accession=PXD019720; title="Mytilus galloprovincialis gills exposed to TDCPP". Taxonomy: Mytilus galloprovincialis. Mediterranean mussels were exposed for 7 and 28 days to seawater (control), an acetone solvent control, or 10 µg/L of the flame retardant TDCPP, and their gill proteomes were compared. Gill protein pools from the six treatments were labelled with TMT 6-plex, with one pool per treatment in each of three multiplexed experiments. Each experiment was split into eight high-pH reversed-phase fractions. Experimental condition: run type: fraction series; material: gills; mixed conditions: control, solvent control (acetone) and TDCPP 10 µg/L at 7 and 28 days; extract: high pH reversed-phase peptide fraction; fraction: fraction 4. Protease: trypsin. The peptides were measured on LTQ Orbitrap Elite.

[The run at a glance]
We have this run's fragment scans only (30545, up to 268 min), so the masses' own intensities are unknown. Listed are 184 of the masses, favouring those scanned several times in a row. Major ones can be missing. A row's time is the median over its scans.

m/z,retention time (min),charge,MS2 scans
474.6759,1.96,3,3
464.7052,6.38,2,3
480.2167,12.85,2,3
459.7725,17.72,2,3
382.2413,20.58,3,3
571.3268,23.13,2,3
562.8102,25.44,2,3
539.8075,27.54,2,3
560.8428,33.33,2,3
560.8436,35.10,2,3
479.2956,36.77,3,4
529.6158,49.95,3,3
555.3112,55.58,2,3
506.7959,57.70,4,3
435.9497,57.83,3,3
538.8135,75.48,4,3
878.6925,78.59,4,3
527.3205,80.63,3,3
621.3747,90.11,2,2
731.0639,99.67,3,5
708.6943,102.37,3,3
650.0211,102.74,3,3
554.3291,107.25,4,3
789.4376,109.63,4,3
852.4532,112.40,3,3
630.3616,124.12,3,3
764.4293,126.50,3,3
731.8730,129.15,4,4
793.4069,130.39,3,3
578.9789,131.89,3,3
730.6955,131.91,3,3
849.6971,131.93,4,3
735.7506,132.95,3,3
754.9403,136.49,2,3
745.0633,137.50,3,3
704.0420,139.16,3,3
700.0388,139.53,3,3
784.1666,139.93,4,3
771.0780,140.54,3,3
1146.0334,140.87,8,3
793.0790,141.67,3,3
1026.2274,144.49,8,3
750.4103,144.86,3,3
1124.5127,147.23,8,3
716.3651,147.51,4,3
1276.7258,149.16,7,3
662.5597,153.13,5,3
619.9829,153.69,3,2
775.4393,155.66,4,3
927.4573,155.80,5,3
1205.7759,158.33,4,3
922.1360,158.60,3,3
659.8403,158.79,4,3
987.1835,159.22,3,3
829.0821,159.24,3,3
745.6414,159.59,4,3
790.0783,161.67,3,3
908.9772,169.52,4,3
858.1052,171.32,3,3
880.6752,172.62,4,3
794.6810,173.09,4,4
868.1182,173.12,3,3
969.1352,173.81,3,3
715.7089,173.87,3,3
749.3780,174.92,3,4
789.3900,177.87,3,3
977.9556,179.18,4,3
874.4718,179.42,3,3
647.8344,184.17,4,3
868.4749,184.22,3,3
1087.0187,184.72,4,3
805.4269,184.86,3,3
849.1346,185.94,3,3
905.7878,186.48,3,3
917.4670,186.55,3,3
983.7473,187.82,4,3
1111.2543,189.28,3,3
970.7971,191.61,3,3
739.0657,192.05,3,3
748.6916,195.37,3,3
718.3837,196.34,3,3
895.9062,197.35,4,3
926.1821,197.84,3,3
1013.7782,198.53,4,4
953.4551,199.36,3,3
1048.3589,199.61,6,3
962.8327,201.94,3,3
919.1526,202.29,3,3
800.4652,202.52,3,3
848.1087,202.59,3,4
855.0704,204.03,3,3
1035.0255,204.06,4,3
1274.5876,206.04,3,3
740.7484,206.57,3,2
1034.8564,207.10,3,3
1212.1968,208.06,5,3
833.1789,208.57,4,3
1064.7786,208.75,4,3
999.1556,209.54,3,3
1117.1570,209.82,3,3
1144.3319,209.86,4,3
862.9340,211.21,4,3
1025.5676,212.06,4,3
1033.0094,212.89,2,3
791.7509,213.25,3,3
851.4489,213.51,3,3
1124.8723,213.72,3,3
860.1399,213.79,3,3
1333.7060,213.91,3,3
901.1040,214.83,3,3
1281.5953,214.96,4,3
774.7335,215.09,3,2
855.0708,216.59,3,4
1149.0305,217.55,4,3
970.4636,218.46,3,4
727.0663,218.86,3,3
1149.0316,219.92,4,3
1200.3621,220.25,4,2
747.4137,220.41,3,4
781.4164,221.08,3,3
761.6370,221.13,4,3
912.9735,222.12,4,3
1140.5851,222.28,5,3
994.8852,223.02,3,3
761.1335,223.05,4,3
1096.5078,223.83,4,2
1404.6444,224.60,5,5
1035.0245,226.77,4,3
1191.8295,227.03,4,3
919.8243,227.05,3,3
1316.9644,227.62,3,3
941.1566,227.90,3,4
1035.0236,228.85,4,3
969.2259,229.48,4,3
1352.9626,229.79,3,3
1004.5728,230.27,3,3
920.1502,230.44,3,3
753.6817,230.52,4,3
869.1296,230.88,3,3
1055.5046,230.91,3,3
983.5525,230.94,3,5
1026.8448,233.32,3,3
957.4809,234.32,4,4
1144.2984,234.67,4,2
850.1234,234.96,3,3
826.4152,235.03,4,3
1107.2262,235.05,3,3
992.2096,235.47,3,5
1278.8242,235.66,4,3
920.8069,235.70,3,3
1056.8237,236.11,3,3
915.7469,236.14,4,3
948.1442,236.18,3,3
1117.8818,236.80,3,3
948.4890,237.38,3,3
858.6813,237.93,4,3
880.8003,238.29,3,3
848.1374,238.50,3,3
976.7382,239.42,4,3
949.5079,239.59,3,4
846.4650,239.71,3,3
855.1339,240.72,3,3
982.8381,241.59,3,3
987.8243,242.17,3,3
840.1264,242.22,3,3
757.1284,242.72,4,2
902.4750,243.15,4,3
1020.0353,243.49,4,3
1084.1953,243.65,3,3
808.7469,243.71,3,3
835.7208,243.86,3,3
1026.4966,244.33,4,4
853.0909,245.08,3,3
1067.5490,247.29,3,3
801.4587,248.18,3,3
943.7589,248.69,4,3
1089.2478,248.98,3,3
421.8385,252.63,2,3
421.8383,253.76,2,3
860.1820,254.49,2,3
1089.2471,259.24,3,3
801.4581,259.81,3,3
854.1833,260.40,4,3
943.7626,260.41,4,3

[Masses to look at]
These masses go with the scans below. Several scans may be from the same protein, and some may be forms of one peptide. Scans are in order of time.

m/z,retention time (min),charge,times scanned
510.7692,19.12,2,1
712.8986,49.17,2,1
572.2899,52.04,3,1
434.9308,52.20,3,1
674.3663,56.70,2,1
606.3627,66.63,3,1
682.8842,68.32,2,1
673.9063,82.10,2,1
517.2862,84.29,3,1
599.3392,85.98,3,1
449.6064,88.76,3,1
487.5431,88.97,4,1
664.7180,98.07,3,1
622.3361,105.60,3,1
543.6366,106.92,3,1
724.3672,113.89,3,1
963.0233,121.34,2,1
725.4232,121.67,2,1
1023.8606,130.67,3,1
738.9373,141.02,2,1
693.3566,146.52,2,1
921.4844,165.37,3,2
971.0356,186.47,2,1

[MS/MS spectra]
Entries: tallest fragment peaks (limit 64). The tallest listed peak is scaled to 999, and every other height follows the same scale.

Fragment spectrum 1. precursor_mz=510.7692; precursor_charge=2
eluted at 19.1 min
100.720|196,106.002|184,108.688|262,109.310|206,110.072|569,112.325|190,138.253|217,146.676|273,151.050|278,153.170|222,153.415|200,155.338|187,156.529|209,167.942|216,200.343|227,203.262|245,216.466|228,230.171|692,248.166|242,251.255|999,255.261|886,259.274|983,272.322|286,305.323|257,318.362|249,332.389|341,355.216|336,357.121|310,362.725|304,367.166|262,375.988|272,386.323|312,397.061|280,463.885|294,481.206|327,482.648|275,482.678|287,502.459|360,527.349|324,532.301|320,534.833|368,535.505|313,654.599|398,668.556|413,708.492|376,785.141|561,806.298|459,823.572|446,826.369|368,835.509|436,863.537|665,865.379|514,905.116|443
Fragment assignments: nothing assigned
Potential peptides: unidentified

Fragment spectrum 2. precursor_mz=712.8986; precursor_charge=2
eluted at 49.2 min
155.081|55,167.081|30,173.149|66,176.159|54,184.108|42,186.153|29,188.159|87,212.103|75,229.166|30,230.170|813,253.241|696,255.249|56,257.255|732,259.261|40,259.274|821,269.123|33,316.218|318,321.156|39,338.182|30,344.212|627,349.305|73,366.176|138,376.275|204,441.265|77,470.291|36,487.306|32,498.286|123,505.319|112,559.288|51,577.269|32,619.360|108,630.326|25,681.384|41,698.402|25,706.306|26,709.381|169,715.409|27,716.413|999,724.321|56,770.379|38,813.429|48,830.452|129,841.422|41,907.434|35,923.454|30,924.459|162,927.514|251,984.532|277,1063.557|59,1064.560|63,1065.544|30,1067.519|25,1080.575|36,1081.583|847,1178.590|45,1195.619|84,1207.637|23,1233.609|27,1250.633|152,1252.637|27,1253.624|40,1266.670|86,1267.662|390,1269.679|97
Fragment assignments:
y_1 376.275
y_2 505.319
y_3 619.360
y_4 716.413
y_5 830.452
y_6 927.514
y_7 984.532
y_8 1081.583
b_1 344.212
b_2 441.265
b_3 498.286
b_5 709.381
y_2-H2O 487.306
y_4-H2O 698.402
y_5-NH3 813.429
y_8-NH3 1064.560
a_1 316.218
a_3 470.291
a_5 681.384
int PG 155.081
int PN-CO 184.108
int PN 212.103
int GPN 269.123
int PGPN 366.176
int PGPNPN 577.269
cleaved tag 230.170
Potential peptides: {"(+229.16)-NPGPNPNEK(+229.16)": "99%"}
From: Far upstream element-binding protein (MGAL_10B027877, A0A8B6FWW3)

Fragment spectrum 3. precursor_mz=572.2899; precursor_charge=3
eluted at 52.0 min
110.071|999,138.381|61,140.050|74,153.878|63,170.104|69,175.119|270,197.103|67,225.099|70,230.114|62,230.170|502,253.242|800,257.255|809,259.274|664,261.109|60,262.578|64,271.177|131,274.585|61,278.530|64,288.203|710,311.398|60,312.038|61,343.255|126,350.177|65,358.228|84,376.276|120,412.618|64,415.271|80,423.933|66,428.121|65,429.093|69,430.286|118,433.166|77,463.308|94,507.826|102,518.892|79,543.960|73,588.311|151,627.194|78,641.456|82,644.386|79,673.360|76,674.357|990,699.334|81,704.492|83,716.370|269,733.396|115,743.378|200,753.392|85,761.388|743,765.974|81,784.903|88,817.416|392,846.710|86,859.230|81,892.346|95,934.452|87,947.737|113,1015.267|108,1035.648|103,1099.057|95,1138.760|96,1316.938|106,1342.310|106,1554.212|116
Fragment assignments:
y_1 175.119
y_2 288.203
y_5 588.311
y_6 716.370
y_7 817.416
b_1 343.255
b_2 430.286
b_4 674.357
b_5 761.388
y_2-NH3 271.177
y_6-NH3 2+ 350.177
b_5-H2O 743.378
a_5 733.396
int SH-CO 197.103
int SH 225.099
int TQ 230.114
immonium H 110.071
cleaved tag 230.170
Potential peptides: {"(+229.16)-LSEDSHTQNADIR": "99%"}
From: Nucleoprotein TPR (MGAL_10B042944, A0A8B6CXG1)

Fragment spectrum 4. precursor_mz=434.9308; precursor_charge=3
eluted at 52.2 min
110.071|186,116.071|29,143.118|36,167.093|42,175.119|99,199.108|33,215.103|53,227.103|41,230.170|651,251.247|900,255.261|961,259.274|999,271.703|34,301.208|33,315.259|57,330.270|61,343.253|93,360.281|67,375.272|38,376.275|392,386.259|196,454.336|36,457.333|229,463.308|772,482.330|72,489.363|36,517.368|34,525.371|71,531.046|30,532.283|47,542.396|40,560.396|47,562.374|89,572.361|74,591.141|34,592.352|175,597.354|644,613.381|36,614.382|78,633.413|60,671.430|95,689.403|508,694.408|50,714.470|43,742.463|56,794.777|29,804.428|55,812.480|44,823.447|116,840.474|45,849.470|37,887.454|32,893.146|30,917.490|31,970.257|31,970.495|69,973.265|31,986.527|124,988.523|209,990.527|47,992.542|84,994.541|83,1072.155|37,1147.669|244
Fragment assignments:
y_1 376.275
y_2 463.308
y_3 592.352
y_4 689.403
y_5 804.428
b_1 343.253
b_3 614.382
b_5 840.474
b_2-NH3 482.330
b_3-NH3 597.354
b_4-NH3 694.408
b_5-NH3 823.447
a_1 315.259
a_5 812.480
cleaved tag 230.170
Potential peptides: {"(+229.16)-LRDPESK(+229.16)": "99%"}
From: Protein kinase domain-containing protein (MGAL_10B008034, A0A8B6GFR8)

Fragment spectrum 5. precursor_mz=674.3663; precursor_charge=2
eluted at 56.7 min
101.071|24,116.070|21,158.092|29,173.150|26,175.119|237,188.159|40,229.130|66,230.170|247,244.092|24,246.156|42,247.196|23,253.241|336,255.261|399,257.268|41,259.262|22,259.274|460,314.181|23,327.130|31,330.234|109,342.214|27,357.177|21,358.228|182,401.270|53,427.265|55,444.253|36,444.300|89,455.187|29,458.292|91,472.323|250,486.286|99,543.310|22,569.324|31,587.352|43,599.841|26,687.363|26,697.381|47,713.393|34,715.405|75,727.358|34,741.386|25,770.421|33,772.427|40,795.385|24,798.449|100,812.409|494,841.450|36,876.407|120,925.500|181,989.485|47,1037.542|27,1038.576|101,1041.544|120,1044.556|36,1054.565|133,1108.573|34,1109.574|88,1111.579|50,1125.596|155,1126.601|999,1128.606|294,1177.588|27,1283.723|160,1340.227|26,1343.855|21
Fragment assignments:
y_1 175.119
y_2 246.156
y_4 472.323
y_5 587.352
y_6 715.405
b_1 358.228
b_2 486.286
b_5 876.407
b_6 989.485
y_1-NH3 158.092
y_2-NH3 229.130
y_3-NH3 342.214
y_7-CH4SO 798.449
b_3-CH4SO 569.324
b_4-CH4SO 697.381
b_5-CH4SO 812.409
b_7-CH4SO 1038.576
a_1 330.234
a_2 458.292
int QDI 357.177
immonium Q 101.071
cleaved tag 230.170
Potential peptides: {"(+229.16)-QQM(+15.99)QDIIAR": "99%"}
From: Far upstream element-binding protein (MGAL_10B027877, A0A8B6FWW3)

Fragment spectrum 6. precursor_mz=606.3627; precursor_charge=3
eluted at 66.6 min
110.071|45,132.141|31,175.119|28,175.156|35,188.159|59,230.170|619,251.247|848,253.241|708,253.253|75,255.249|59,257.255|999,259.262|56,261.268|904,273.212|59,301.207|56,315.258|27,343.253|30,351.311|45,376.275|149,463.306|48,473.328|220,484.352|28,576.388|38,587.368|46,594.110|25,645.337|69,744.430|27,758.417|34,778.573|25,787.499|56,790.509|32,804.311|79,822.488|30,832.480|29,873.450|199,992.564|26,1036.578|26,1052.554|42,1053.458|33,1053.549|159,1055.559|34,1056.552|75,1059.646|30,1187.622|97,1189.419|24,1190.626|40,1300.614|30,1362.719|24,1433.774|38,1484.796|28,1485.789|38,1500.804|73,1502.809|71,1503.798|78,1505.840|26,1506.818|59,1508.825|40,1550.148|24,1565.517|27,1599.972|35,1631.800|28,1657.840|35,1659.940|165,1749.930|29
Fragment assignments:
y_1 376.275
y_2 473.328
y_3 587.368
y_5 1059.646
b_1 301.207
b_4 645.337
b_5 758.417
b_6 873.450
a_1 273.212
cleaved tag 230.170
Potential peptides: {"(+229.16)-ATNEIDK(+229.16)NPK(+229.16)": "90%"}
From: Importin-4 (MGAL_10B038602, A0A8B6GJ29)

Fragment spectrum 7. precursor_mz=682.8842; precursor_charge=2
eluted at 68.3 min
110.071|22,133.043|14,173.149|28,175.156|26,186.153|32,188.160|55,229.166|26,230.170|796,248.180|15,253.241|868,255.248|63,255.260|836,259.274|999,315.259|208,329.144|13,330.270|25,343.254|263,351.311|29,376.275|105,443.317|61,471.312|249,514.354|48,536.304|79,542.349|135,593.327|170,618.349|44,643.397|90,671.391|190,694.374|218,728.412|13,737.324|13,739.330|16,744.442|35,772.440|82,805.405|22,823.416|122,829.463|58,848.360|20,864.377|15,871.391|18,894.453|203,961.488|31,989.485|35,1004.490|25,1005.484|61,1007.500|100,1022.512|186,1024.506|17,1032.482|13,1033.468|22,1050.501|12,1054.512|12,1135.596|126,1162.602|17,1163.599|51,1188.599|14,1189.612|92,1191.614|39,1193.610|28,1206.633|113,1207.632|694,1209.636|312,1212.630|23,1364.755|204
Fragment assignments:
y_1 376.275
y_2 536.304
y_3 593.327
y_4 694.374
y_5 823.416
y_6 894.453
y_7 1022.512
b_1 343.254
b_2 471.312
b_3 542.349
b_4 671.391
b_5 772.440
b_6 829.463
b_7 989.485
y_5-H2O 805.405
y_7-NH3 1005.484
a_1 315.259
a_2 443.317
a_3 514.354
a_4 643.397
a_5 744.442
precursor 1364.755
int QAE 329.144
immonium C(cam) 133.043
cleaved tag 230.170
Potential peptides: {"(+229.16)-LQAETGC(+57.02)K(+229.16)": "99%"}
From: Far upstream element-binding protein (MGAL_10B027877, A0A8B6FWW3)

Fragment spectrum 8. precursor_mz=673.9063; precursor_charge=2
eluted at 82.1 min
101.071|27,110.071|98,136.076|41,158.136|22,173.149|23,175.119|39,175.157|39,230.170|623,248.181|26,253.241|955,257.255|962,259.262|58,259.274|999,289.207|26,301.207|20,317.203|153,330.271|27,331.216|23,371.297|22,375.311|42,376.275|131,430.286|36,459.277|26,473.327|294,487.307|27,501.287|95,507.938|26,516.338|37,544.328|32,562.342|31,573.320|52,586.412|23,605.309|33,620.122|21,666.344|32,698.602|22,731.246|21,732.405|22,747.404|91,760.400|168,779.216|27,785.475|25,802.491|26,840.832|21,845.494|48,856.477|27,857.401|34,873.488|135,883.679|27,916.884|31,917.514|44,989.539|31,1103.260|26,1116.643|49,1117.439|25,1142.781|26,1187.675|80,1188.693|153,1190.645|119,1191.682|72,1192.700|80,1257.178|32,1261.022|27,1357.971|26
Fragment assignments:
y_1 376.275
y_2 473.327
y_3 586.412
y_5 802.491
b_1 317.203
b_3 544.328
b_5 760.400
b_6 873.488
a_1 289.207
a_3 516.338
a_5 732.405
a_6 845.494
immonium Q 101.071
cleaved tag 230.170
Potential peptides: {"(+229.16)-SQVESLPK(+229.16) isolated at M+1": "70%", "none of these": "30%"}
From: Uncharacterized protein (MGAL_10B073562, A0A8B6CQ38), if the peptide is right

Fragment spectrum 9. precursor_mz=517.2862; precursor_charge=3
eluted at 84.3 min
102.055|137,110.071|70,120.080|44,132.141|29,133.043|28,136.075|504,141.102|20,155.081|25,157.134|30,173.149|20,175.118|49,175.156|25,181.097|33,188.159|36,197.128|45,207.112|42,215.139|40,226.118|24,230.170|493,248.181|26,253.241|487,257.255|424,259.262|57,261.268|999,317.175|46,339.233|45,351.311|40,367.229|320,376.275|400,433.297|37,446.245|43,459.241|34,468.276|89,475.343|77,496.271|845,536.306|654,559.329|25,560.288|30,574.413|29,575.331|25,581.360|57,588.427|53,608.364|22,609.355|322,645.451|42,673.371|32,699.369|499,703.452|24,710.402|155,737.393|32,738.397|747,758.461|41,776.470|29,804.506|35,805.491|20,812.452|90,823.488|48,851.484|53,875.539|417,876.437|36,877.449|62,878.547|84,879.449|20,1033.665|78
Fragment assignments:
y_1 376.275
y_2 536.306
y_3 699.369
y_4 812.452
b_1 367.229
b_2 496.271
b_3 609.355
b_4 738.397
b_5 851.484
a_1 339.233
a_2 468.276
a_3 581.360
a_4 710.402
a_5 823.488
immonium E 102.055
immonium H 110.071
immonium C(cam) 133.043
immonium Y 136.075
cleaved tag 230.170
Potential peptides: {"(+229.16)-HEIEIYC(+57.02)K(+229.16)": "99%"}
From: Cysteine and glycine-rich protein (MGAL_10B051568, A0A8B6HEV7)

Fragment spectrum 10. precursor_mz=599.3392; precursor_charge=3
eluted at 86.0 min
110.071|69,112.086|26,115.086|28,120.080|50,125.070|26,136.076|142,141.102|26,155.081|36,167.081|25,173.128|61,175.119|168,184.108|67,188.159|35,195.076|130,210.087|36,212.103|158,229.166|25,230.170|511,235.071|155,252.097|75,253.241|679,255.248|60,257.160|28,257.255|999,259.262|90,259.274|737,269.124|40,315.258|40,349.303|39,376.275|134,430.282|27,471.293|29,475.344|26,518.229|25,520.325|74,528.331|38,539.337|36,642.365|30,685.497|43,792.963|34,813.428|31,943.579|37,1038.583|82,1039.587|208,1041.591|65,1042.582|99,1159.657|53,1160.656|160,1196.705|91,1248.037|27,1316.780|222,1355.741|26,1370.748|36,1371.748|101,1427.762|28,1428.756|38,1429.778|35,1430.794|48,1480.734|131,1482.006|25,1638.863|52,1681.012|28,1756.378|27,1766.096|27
Fragment assignments:
y_1 175.119
y_4 520.325
y_9 1316.780
y_12 2+ 792.963
b_2 212.103
b_3 269.124
y_2-NH3 257.160
b_2-NH3 195.076
b_3-NH3 252.097
a_2 184.108
immonium R-NH3 112.086
immonium F 120.080
cleaved tag 230.170
Potential peptides: {"NPGPNPNEK(+229.16)VFVVR": "70%", "none of these": "30%"}
From: Far upstream element-binding protein (MGAL_10B027877, A0A8B6FWW3), if the peptide is right

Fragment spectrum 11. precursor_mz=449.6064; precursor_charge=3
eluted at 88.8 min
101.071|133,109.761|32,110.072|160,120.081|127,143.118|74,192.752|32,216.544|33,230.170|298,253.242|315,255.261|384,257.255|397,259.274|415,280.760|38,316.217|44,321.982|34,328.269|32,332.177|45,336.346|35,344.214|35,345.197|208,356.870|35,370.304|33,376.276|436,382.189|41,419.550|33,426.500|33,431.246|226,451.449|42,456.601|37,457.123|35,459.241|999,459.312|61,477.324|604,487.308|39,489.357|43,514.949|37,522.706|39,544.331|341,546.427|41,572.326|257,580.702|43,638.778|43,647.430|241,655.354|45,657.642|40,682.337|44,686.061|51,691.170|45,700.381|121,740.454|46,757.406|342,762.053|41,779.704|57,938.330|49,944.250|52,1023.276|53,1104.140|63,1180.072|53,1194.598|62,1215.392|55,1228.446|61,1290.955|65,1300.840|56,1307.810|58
Fragment assignments:
y_1 376.276
y_2 477.324
y_4 647.430
b_1 345.197
b_2 459.241
b_3 572.326
b_4 700.381
b_5 757.406
y_2-H2O 459.312
a_2 431.246
a_3 544.331
immonium Q 101.071
cleaved tag 230.170
Potential peptides: {"(+229.16)-DNIQGITK(+229.16)": "90%"}
From: Histone H4 (Q6WV90)

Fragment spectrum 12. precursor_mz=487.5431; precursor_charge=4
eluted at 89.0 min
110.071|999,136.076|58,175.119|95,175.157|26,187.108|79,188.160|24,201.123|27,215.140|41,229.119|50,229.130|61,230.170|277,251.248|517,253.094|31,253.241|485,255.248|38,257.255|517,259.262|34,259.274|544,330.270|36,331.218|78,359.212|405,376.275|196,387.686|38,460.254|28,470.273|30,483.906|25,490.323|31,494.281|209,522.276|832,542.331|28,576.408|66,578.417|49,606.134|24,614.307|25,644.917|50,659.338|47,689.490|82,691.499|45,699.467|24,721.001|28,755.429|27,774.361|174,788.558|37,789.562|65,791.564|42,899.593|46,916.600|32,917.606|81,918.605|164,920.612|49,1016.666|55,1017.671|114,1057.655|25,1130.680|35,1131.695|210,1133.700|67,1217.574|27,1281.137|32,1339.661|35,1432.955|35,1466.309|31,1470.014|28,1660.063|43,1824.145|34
Fragment assignments:
y_1 376.275
y_7 2+ 644.917
b_1 359.212
b_2 522.276
b_3 659.338
b_4 774.361
b_4 2+ 387.686
a_1 331.218
a_2 494.281
immonium H 110.071
immonium Y 136.076
cleaved tag 230.170
Potential peptides: {"(+229.16)-EYHDVEVLK(+229.16)K(+229.16)": "95%"}
From: Poly [ADP-ribose] polymerase (MGAL_10B060864, A0A8B6H758)

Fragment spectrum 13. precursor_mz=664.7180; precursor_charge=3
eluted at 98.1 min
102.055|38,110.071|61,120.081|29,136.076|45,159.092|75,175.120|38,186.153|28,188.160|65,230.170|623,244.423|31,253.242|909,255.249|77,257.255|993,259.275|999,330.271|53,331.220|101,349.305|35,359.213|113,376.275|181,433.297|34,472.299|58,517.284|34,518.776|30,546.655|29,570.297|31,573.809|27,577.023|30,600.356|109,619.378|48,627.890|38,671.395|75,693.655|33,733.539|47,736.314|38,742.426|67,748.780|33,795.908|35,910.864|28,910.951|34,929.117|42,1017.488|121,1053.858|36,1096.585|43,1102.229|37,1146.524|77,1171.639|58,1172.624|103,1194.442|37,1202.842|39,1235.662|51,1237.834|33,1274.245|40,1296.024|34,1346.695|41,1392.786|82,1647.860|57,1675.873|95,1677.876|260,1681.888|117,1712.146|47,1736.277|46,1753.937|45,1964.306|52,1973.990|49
Fragment assignments:
y_1 376.275
y_2 733.539
y_8 1392.786
b_1 359.213
b_2 472.299
b_3 600.356
b_4 671.395
b_5 742.426
b_7 1017.488
b_8 1146.524
a_1 331.220
immonium E 102.055
cleaved tag 230.170
Potential peptides: {"(+229.16)-ELQAAC(+57.02)DEIK(+229.16)K(+229.16)": "90%"}
From: Uncharacterized protein (MGAL_10B073562, A0A8B6CQ38)

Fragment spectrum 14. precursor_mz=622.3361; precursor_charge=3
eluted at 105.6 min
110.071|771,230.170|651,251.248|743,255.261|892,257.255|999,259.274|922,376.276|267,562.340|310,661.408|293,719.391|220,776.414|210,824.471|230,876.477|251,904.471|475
Fragment assignments:
y_1 376.276
y_3 562.340
y_4 661.408
y_5 824.471
b_4 719.391
b_5 776.414
b_6 904.471
a_6 876.477
immonium H 110.071
cleaved tag 230.170
Potential peptides: {"(+229.16)-LFNDGQHYVGEK(+229.16)": "99%"}
From: Beta-chimaerin (MGAL_10B043909, A0A8B6GY58)

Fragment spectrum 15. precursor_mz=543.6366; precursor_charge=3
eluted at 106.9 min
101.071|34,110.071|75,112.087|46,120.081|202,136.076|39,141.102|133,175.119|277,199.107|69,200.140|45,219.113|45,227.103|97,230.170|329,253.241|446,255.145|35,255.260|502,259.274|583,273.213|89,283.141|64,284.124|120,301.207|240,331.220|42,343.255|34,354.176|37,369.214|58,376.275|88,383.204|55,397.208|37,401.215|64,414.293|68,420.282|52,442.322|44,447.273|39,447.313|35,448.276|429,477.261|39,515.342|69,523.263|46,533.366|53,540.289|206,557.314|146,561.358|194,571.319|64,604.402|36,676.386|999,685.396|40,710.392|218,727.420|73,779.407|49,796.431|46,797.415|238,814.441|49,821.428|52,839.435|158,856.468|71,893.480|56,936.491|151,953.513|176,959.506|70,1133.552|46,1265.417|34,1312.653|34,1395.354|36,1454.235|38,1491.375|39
Fragment assignments:
y_1 175.119
y_2 331.220
y_4 557.314
y_6 727.420
y_7 856.468
y_8 953.513
y_8 2+ 477.261
b_1 301.207
b_2 448.276
b_3 561.358
b_4 676.386
b_7 959.506
y_4-NH3 540.289
y_6-NH3 710.392
y_7-NH3 839.435
y_8-NH3 936.491
a_1 273.213
a_2 420.282
a_3 533.366
int PE-CO 199.107
int PE 227.103
int PEG 284.124
int PER 383.204
int PEGL 397.208
immonium R-NH3 112.087
immonium F 120.081
cleaved tag 230.170
Potential peptides: {"(+229.16)-AFIDPEGLPERR": "99%"}
From: Glutamate carboxypeptidase 2 (MGAL_10B071643, A0A8B6F005)

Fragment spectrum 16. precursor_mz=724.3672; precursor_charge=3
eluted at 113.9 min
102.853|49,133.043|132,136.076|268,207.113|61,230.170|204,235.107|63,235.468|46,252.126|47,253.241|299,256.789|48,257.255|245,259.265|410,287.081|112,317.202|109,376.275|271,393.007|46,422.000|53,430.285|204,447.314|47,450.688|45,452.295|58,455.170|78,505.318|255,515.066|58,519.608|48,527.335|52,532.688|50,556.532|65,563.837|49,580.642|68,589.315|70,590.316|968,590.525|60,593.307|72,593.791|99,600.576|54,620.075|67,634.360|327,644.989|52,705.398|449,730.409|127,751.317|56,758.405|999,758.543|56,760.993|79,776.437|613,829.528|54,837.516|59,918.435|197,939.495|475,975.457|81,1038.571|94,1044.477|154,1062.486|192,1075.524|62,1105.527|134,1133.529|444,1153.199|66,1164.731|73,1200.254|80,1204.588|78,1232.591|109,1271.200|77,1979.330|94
Fragment assignments:
y_1 376.275
y_2 505.318
y_3 634.360
y_4 705.398
y_5 776.437
y_6 939.495
y_7 1038.571
b_1 317.202
b_2 430.285
b_3 590.316
b_5 758.405
b_6 918.435
b_7 975.457
b_8 1062.486
b_9 1133.529
b_10 1232.591
b_8-H2O 1044.477
a_5 730.409
a_9 1105.527
int YA-CO 207.113
int YA 235.107
immonium C(cam) 133.043
immonium Y 136.076
cleaved tag 230.170
Potential peptides: {"(+229.16)-SIC(+57.02)PAC(+57.02)GSAVYAAEEK(+229.16)": "99%"}
From: Cysteine and glycine-rich protein (MGAL_10B051568, A0A8B6HEV7)

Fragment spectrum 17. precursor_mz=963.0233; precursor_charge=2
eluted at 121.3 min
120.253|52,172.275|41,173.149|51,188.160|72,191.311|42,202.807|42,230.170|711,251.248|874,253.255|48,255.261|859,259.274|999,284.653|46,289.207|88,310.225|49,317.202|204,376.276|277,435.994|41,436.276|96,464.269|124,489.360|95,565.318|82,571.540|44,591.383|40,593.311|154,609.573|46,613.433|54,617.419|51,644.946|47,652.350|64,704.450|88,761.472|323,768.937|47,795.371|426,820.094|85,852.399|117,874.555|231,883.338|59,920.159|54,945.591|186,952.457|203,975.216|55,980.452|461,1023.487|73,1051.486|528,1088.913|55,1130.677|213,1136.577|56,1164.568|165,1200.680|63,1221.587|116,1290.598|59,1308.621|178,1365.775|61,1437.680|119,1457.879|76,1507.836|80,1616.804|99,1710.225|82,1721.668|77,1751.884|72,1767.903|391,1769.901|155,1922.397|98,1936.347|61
Fragment assignments:
y_1 376.276
y_2 489.360
y_3 617.419
y_4 704.450
y_5 761.472
y_6 874.555
y_7 945.591
y_9 1130.677
b_1 317.202
b_2 464.269
b_3 593.311
b_5 795.371
b_6 852.399
b_7 980.452
b_8 1051.486
b_9 1164.568
b_10 1221.587
b_11 1308.621
a_1 289.207
a_2 436.276
a_3 565.318
a_7 952.457
a_8 1023.487
a_9 1136.577
cleaved tag 230.170
Potential peptides: {"(+229.16)-SFESDGQALGSQIK(+229.16)": "99%"}
From: Far upstream element-binding protein (MGAL_10B027877, A0A8B6FWW3)

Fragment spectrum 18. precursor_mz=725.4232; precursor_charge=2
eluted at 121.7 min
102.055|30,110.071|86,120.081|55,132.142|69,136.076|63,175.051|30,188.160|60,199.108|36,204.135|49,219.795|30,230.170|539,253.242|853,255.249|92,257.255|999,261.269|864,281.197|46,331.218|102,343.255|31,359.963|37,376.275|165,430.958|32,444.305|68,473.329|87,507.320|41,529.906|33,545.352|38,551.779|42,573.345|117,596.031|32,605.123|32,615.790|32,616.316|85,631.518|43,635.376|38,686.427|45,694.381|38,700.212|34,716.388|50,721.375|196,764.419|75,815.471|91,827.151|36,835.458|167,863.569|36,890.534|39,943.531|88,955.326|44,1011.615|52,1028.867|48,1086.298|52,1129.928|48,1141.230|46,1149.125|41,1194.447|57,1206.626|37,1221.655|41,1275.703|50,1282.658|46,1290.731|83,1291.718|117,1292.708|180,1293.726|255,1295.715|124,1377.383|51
Fragment assignments:
y_1 376.275
y_2 507.320
y_3 635.376
y_4 764.419
b_1 331.218
b_2 444.305
b_3 573.345
b_4 686.427
b_5 815.471
b_6 943.531
a_3 545.352
immonium E 102.055
cleaved tag 230.170
Potential peptides: {"(+229.16)-TLELEQMK(+229.16)": "90%"}
From: Ciliogenesis-associated TTC17-interacting protein (MGAL_10B050850, A0A8B6ELN6)

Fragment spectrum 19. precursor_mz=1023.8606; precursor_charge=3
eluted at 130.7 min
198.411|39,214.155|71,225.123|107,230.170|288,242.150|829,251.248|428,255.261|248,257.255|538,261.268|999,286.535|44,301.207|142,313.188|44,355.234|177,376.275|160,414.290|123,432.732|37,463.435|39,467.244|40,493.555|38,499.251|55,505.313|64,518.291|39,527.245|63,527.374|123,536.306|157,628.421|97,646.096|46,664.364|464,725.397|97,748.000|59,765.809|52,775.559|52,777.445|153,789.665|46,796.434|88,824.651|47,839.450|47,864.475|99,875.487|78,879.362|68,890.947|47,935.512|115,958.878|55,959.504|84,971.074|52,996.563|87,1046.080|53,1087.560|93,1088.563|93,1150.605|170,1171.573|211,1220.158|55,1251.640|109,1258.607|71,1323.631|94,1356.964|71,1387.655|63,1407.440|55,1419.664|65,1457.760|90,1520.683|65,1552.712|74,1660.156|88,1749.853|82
Fragment assignments:
y_1 376.275
y_2 536.306
y_4 664.364
y_5 777.445
y_6 864.475
y_7 935.512
y_10 1150.605
y_11 1251.640
b_2 242.150
b_3 355.234
y_2-H2O 518.291
b_2-NH3 225.123
b_5-H2O 505.313
a_2 214.155
int QIA 313.188
int PDSGGL 527.245
cleaved tag 230.170
Potential peptides: {"IQIAPDSGGLPDRPC(+57.02)QLTGSAASIGAC(+57.02)K(+229.16)": "90%"}
From: Far upstream element-binding protein (MGAL_10B027877, A0A8B6FWW3)

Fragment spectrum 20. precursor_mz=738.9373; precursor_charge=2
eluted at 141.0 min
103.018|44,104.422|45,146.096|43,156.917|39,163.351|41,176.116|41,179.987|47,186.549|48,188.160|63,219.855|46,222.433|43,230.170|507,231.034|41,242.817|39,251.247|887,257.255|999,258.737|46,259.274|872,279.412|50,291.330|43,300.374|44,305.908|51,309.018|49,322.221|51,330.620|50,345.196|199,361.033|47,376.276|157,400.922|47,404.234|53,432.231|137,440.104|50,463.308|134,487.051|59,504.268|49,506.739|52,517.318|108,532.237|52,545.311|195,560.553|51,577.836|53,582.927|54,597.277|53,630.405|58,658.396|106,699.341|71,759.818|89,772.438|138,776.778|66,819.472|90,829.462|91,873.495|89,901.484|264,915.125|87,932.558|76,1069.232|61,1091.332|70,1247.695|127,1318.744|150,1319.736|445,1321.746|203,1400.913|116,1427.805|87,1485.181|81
Fragment assignments:
y_1 376.276
y_2 463.308
y_5 819.472
y_6 932.558
b_1 345.196
b_2 432.231
b_3 545.311
b_4 658.396
b_5 772.438
b_6 901.484
a_2 404.234
a_3 517.318
a_4 630.405
cleaved tag 230.170
Potential peptides: {"(+229.16)-DSLLNELSK(+229.16)": "99%"}
From: Uncharacterized protein (MGAL_10B073562, A0A8B6CQ38)

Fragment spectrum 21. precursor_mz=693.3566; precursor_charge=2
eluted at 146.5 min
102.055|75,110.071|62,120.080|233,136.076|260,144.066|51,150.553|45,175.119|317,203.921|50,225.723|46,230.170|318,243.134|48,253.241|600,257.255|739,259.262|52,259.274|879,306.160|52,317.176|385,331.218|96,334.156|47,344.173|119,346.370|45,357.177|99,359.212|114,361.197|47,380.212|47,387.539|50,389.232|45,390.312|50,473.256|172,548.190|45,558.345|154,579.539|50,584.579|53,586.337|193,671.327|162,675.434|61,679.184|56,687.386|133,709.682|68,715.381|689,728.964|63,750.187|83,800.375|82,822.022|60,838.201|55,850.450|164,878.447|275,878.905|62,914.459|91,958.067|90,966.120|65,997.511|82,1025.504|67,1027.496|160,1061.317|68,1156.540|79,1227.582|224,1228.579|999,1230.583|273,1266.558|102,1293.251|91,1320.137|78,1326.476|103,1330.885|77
Fragment assignments:
y_1 175.119
y_2 361.197
y_4 671.327
y_5 800.375
y_7 1027.496
b_1 359.212
b_2 473.256
b_3 586.337
b_4 715.381
b_5 878.447
b_6 1025.504
y_2-NH3 344.173
a_1 331.218
a_3 558.345
a_4 687.386
a_5 850.450
a_6 997.511
int NIE 357.177
immonium E 102.055
immonium F 120.080
immonium Y 136.076
cleaved tag 230.170
Potential peptides: {"(+229.16)-ENIEYFWR": "99%"}
From: UDP-glucose:glycoprotein glucosyltransferase (MGAL_10B055210, A0A8B6CDP2)

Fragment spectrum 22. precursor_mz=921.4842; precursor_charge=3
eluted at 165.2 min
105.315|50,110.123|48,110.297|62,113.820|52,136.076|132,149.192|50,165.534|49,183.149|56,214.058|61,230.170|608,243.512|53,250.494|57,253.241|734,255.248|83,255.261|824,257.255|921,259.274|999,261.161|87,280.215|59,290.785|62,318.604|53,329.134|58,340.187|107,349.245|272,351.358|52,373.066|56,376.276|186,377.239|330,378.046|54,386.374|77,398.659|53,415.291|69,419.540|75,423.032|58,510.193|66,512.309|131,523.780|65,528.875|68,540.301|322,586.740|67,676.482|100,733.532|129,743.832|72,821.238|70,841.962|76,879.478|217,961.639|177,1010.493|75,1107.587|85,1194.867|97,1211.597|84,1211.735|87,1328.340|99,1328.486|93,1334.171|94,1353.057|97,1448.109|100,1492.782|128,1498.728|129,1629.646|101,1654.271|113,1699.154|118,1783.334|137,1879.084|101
Fragment assignments:
y_1 376.276
y_2 733.532
y_4 961.639
y_9 1492.782
b_1 377.239
b_2 540.301
b_5 879.478
b_7 1107.587
a_1 349.245
a_2 512.309
int PLE 340.187
immonium Y 136.076
cleaved tag 230.170
Potential peptides: {"(+229.16)-FYPLEIDYGDDEDEVK(+229.16)K(+229.16)": "98%"}
From: Poly [ADP-ribose] polymerase (MGAL_10B060864, A0A8B6H758)

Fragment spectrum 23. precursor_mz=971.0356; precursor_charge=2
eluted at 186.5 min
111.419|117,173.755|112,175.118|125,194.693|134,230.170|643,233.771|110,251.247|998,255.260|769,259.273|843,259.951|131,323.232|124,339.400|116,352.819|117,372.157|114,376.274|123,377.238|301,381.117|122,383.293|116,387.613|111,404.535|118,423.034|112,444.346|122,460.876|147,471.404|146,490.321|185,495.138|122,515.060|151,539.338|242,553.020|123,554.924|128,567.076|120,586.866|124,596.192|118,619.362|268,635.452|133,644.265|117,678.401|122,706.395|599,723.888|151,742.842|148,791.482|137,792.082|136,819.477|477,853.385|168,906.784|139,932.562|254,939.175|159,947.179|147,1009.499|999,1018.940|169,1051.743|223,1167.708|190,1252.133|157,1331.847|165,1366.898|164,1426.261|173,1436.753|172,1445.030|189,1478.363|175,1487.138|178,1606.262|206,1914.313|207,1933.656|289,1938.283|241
Fragment assignments:
y_1 376.274
y_2 539.338
y_6 1009.499
b_1 377.238
b_2 490.321
b_3 619.362
b_4 706.395
b_5 819.477
b_6 932.562
a_4 678.401
a_5 791.482
cleaved tag 230.170
Potential peptides: {"(+229.16)-FLESIIPEEDYK(+229.16)": "95%"}
From: Ciliogenesis-associated TTC17-interacting protein (MGAL_10B050850, A0A8B6ELN6)

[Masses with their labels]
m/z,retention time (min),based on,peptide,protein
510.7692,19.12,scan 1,not assigned,-
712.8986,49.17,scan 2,(+229.16)-NPGPNPNEK(+229.16),Far upstream element-binding protein (A0A8B6FWW3)
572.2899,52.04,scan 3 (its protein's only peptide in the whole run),(+229.16)-LSEDSHTQNADIR,Nucleoprotein TPR (A0A8B6CXG1) (rests on one peptide)
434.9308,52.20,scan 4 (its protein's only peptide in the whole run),(+229.16)-LRDPESK(+229.16),Protein kinase domain-containing protein (A0A8B6GFR8) (rests on one peptide)
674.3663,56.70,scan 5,(+229.16)-QQM(+15.99)QDIIAR,Far upstream element-binding protein (A0A8B6FWW3)
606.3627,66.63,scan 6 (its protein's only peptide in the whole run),(+229.16)-ATNEIDK(+229.16)NPK(+229.16),Importin-4 (A0A8B6GJ29) (rests on one peptide)
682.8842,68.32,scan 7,(+229.16)-LQAETGC(+57.02)K(+229.16),Far upstream element-binding protein (A0A8B6FWW3)
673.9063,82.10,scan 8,(+229.16)-SQVESLPK(+229.16) isolated at M+1 (uncertain),"Uncharacterized protein (A0A8B6CQ38), if the peptide is right"
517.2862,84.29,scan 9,(+229.16)-HEIEIYC(+57.02)K(+229.16),Cysteine and glycine-rich protein (A0A8B6HEV7)
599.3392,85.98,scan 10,NPGPNPNEK(+229.16)VFVVR (uncertain),"Far upstream element-binding protein (A0A8B6FWW3), if the peptide is right"
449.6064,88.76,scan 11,(+229.16)-DNIQGITK(+229.16),Histone H4 (Q6WV90)
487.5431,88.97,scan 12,(+229.16)-EYHDVEVLK(+229.16)K(+229.16),Poly [ADP-ribose] polymerase (A0A8B6H758)
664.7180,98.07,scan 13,(+229.16)-ELQAAC(+57.02)DEIK(+229.16)K(+229.16),Uncharacterized protein (A0A8B6CQ38)
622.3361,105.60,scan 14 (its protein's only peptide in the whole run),(+229.16)-LFNDGQHYVGEK(+229.16),Beta-chimaerin (A0A8B6GY58) (rests on one peptide)
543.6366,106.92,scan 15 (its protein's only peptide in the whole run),(+229.16)-AFIDPEGLPERR,Glutamate carboxypeptidase 2 (A0A8B6F005) (rests on one peptide)
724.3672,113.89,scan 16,(+229.16)-SIC(+57.02)PAC(+57.02)GSAVYAAEEK(+229.16),Cysteine and glycine-rich protein (A0A8B6HEV7)
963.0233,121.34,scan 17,(+229.16)-SFESDGQALGSQIK(+229.16),Far upstream element-binding protein (A0A8B6FWW3)
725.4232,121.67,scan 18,(+229.16)-TLELEQMK(+229.16),Ciliogenesis-associated TTC17-interacting protein (A0A8B6ELN6)
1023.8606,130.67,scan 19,IQIAPDSGGLPDRPC(+57.02)QLTGSAASIGAC(+57.02)K(+229.16),Far upstream element-binding protein (A0A8B6FWW3)
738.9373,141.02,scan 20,(+229.16)-DSLLNELSK(+229.16),Uncharacterized protein (A0A8B6CQ38)
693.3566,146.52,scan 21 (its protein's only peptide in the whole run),(+229.16)-ENIEYFWR,UDP-glucose:glycoprotein glucosyltransferase (A0A8B6CDP2) (rests on one peptide)
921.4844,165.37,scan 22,(+229.16)-FYPLEIDYGDDEDEVK(+229.16)K(+229.16),Poly [ADP-ribose] polymerase (A0A8B6H758)
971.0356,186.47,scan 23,(+229.16)-FLESIIPEEDYK(+229.16),Ciliogenesis-associated TTC17-interacting protein (A0A8B6ELN6)

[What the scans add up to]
- Scans 2, 5, 7, 17 and 19: 5 peptides of Far upstream element-binding protein (MGAL_10B027877, A0A8B6FWW3). These scans cover residues 46-59, 138-182 and 460-468 of its 727 residues. Scan 10 may belong here too.
- Scans 9 and 16: 2 peptides of Cysteine and glycine-rich protein (MGAL_10B051568, A0A8B6HEV7). These scans cover residues 9-24 and 158-165 of its 184 residues.
- Scans 12 and 22: 2 peptides of Poly [ADP-ribose] polymerase (MGAL_10B060864, A0A8B6H758). These scans cover residues 326-335 and 616-632 of its 988 residues.
- Scans 13 and 20: 2 peptides of Uncharacterized protein (MGAL_10B073562, A0A8B6CQ38). These scans cover residues 179-189 and 584-592 of its 1284 residues. Scan 8 may belong here too.
- Scans 18 and 23: 2 peptides of Ciliogenesis-associated TTC17-interacting protein (MGAL_10B050850, A0A8B6ELN6). These scans cover residues 42-53 and 165-172 of its 392 residues.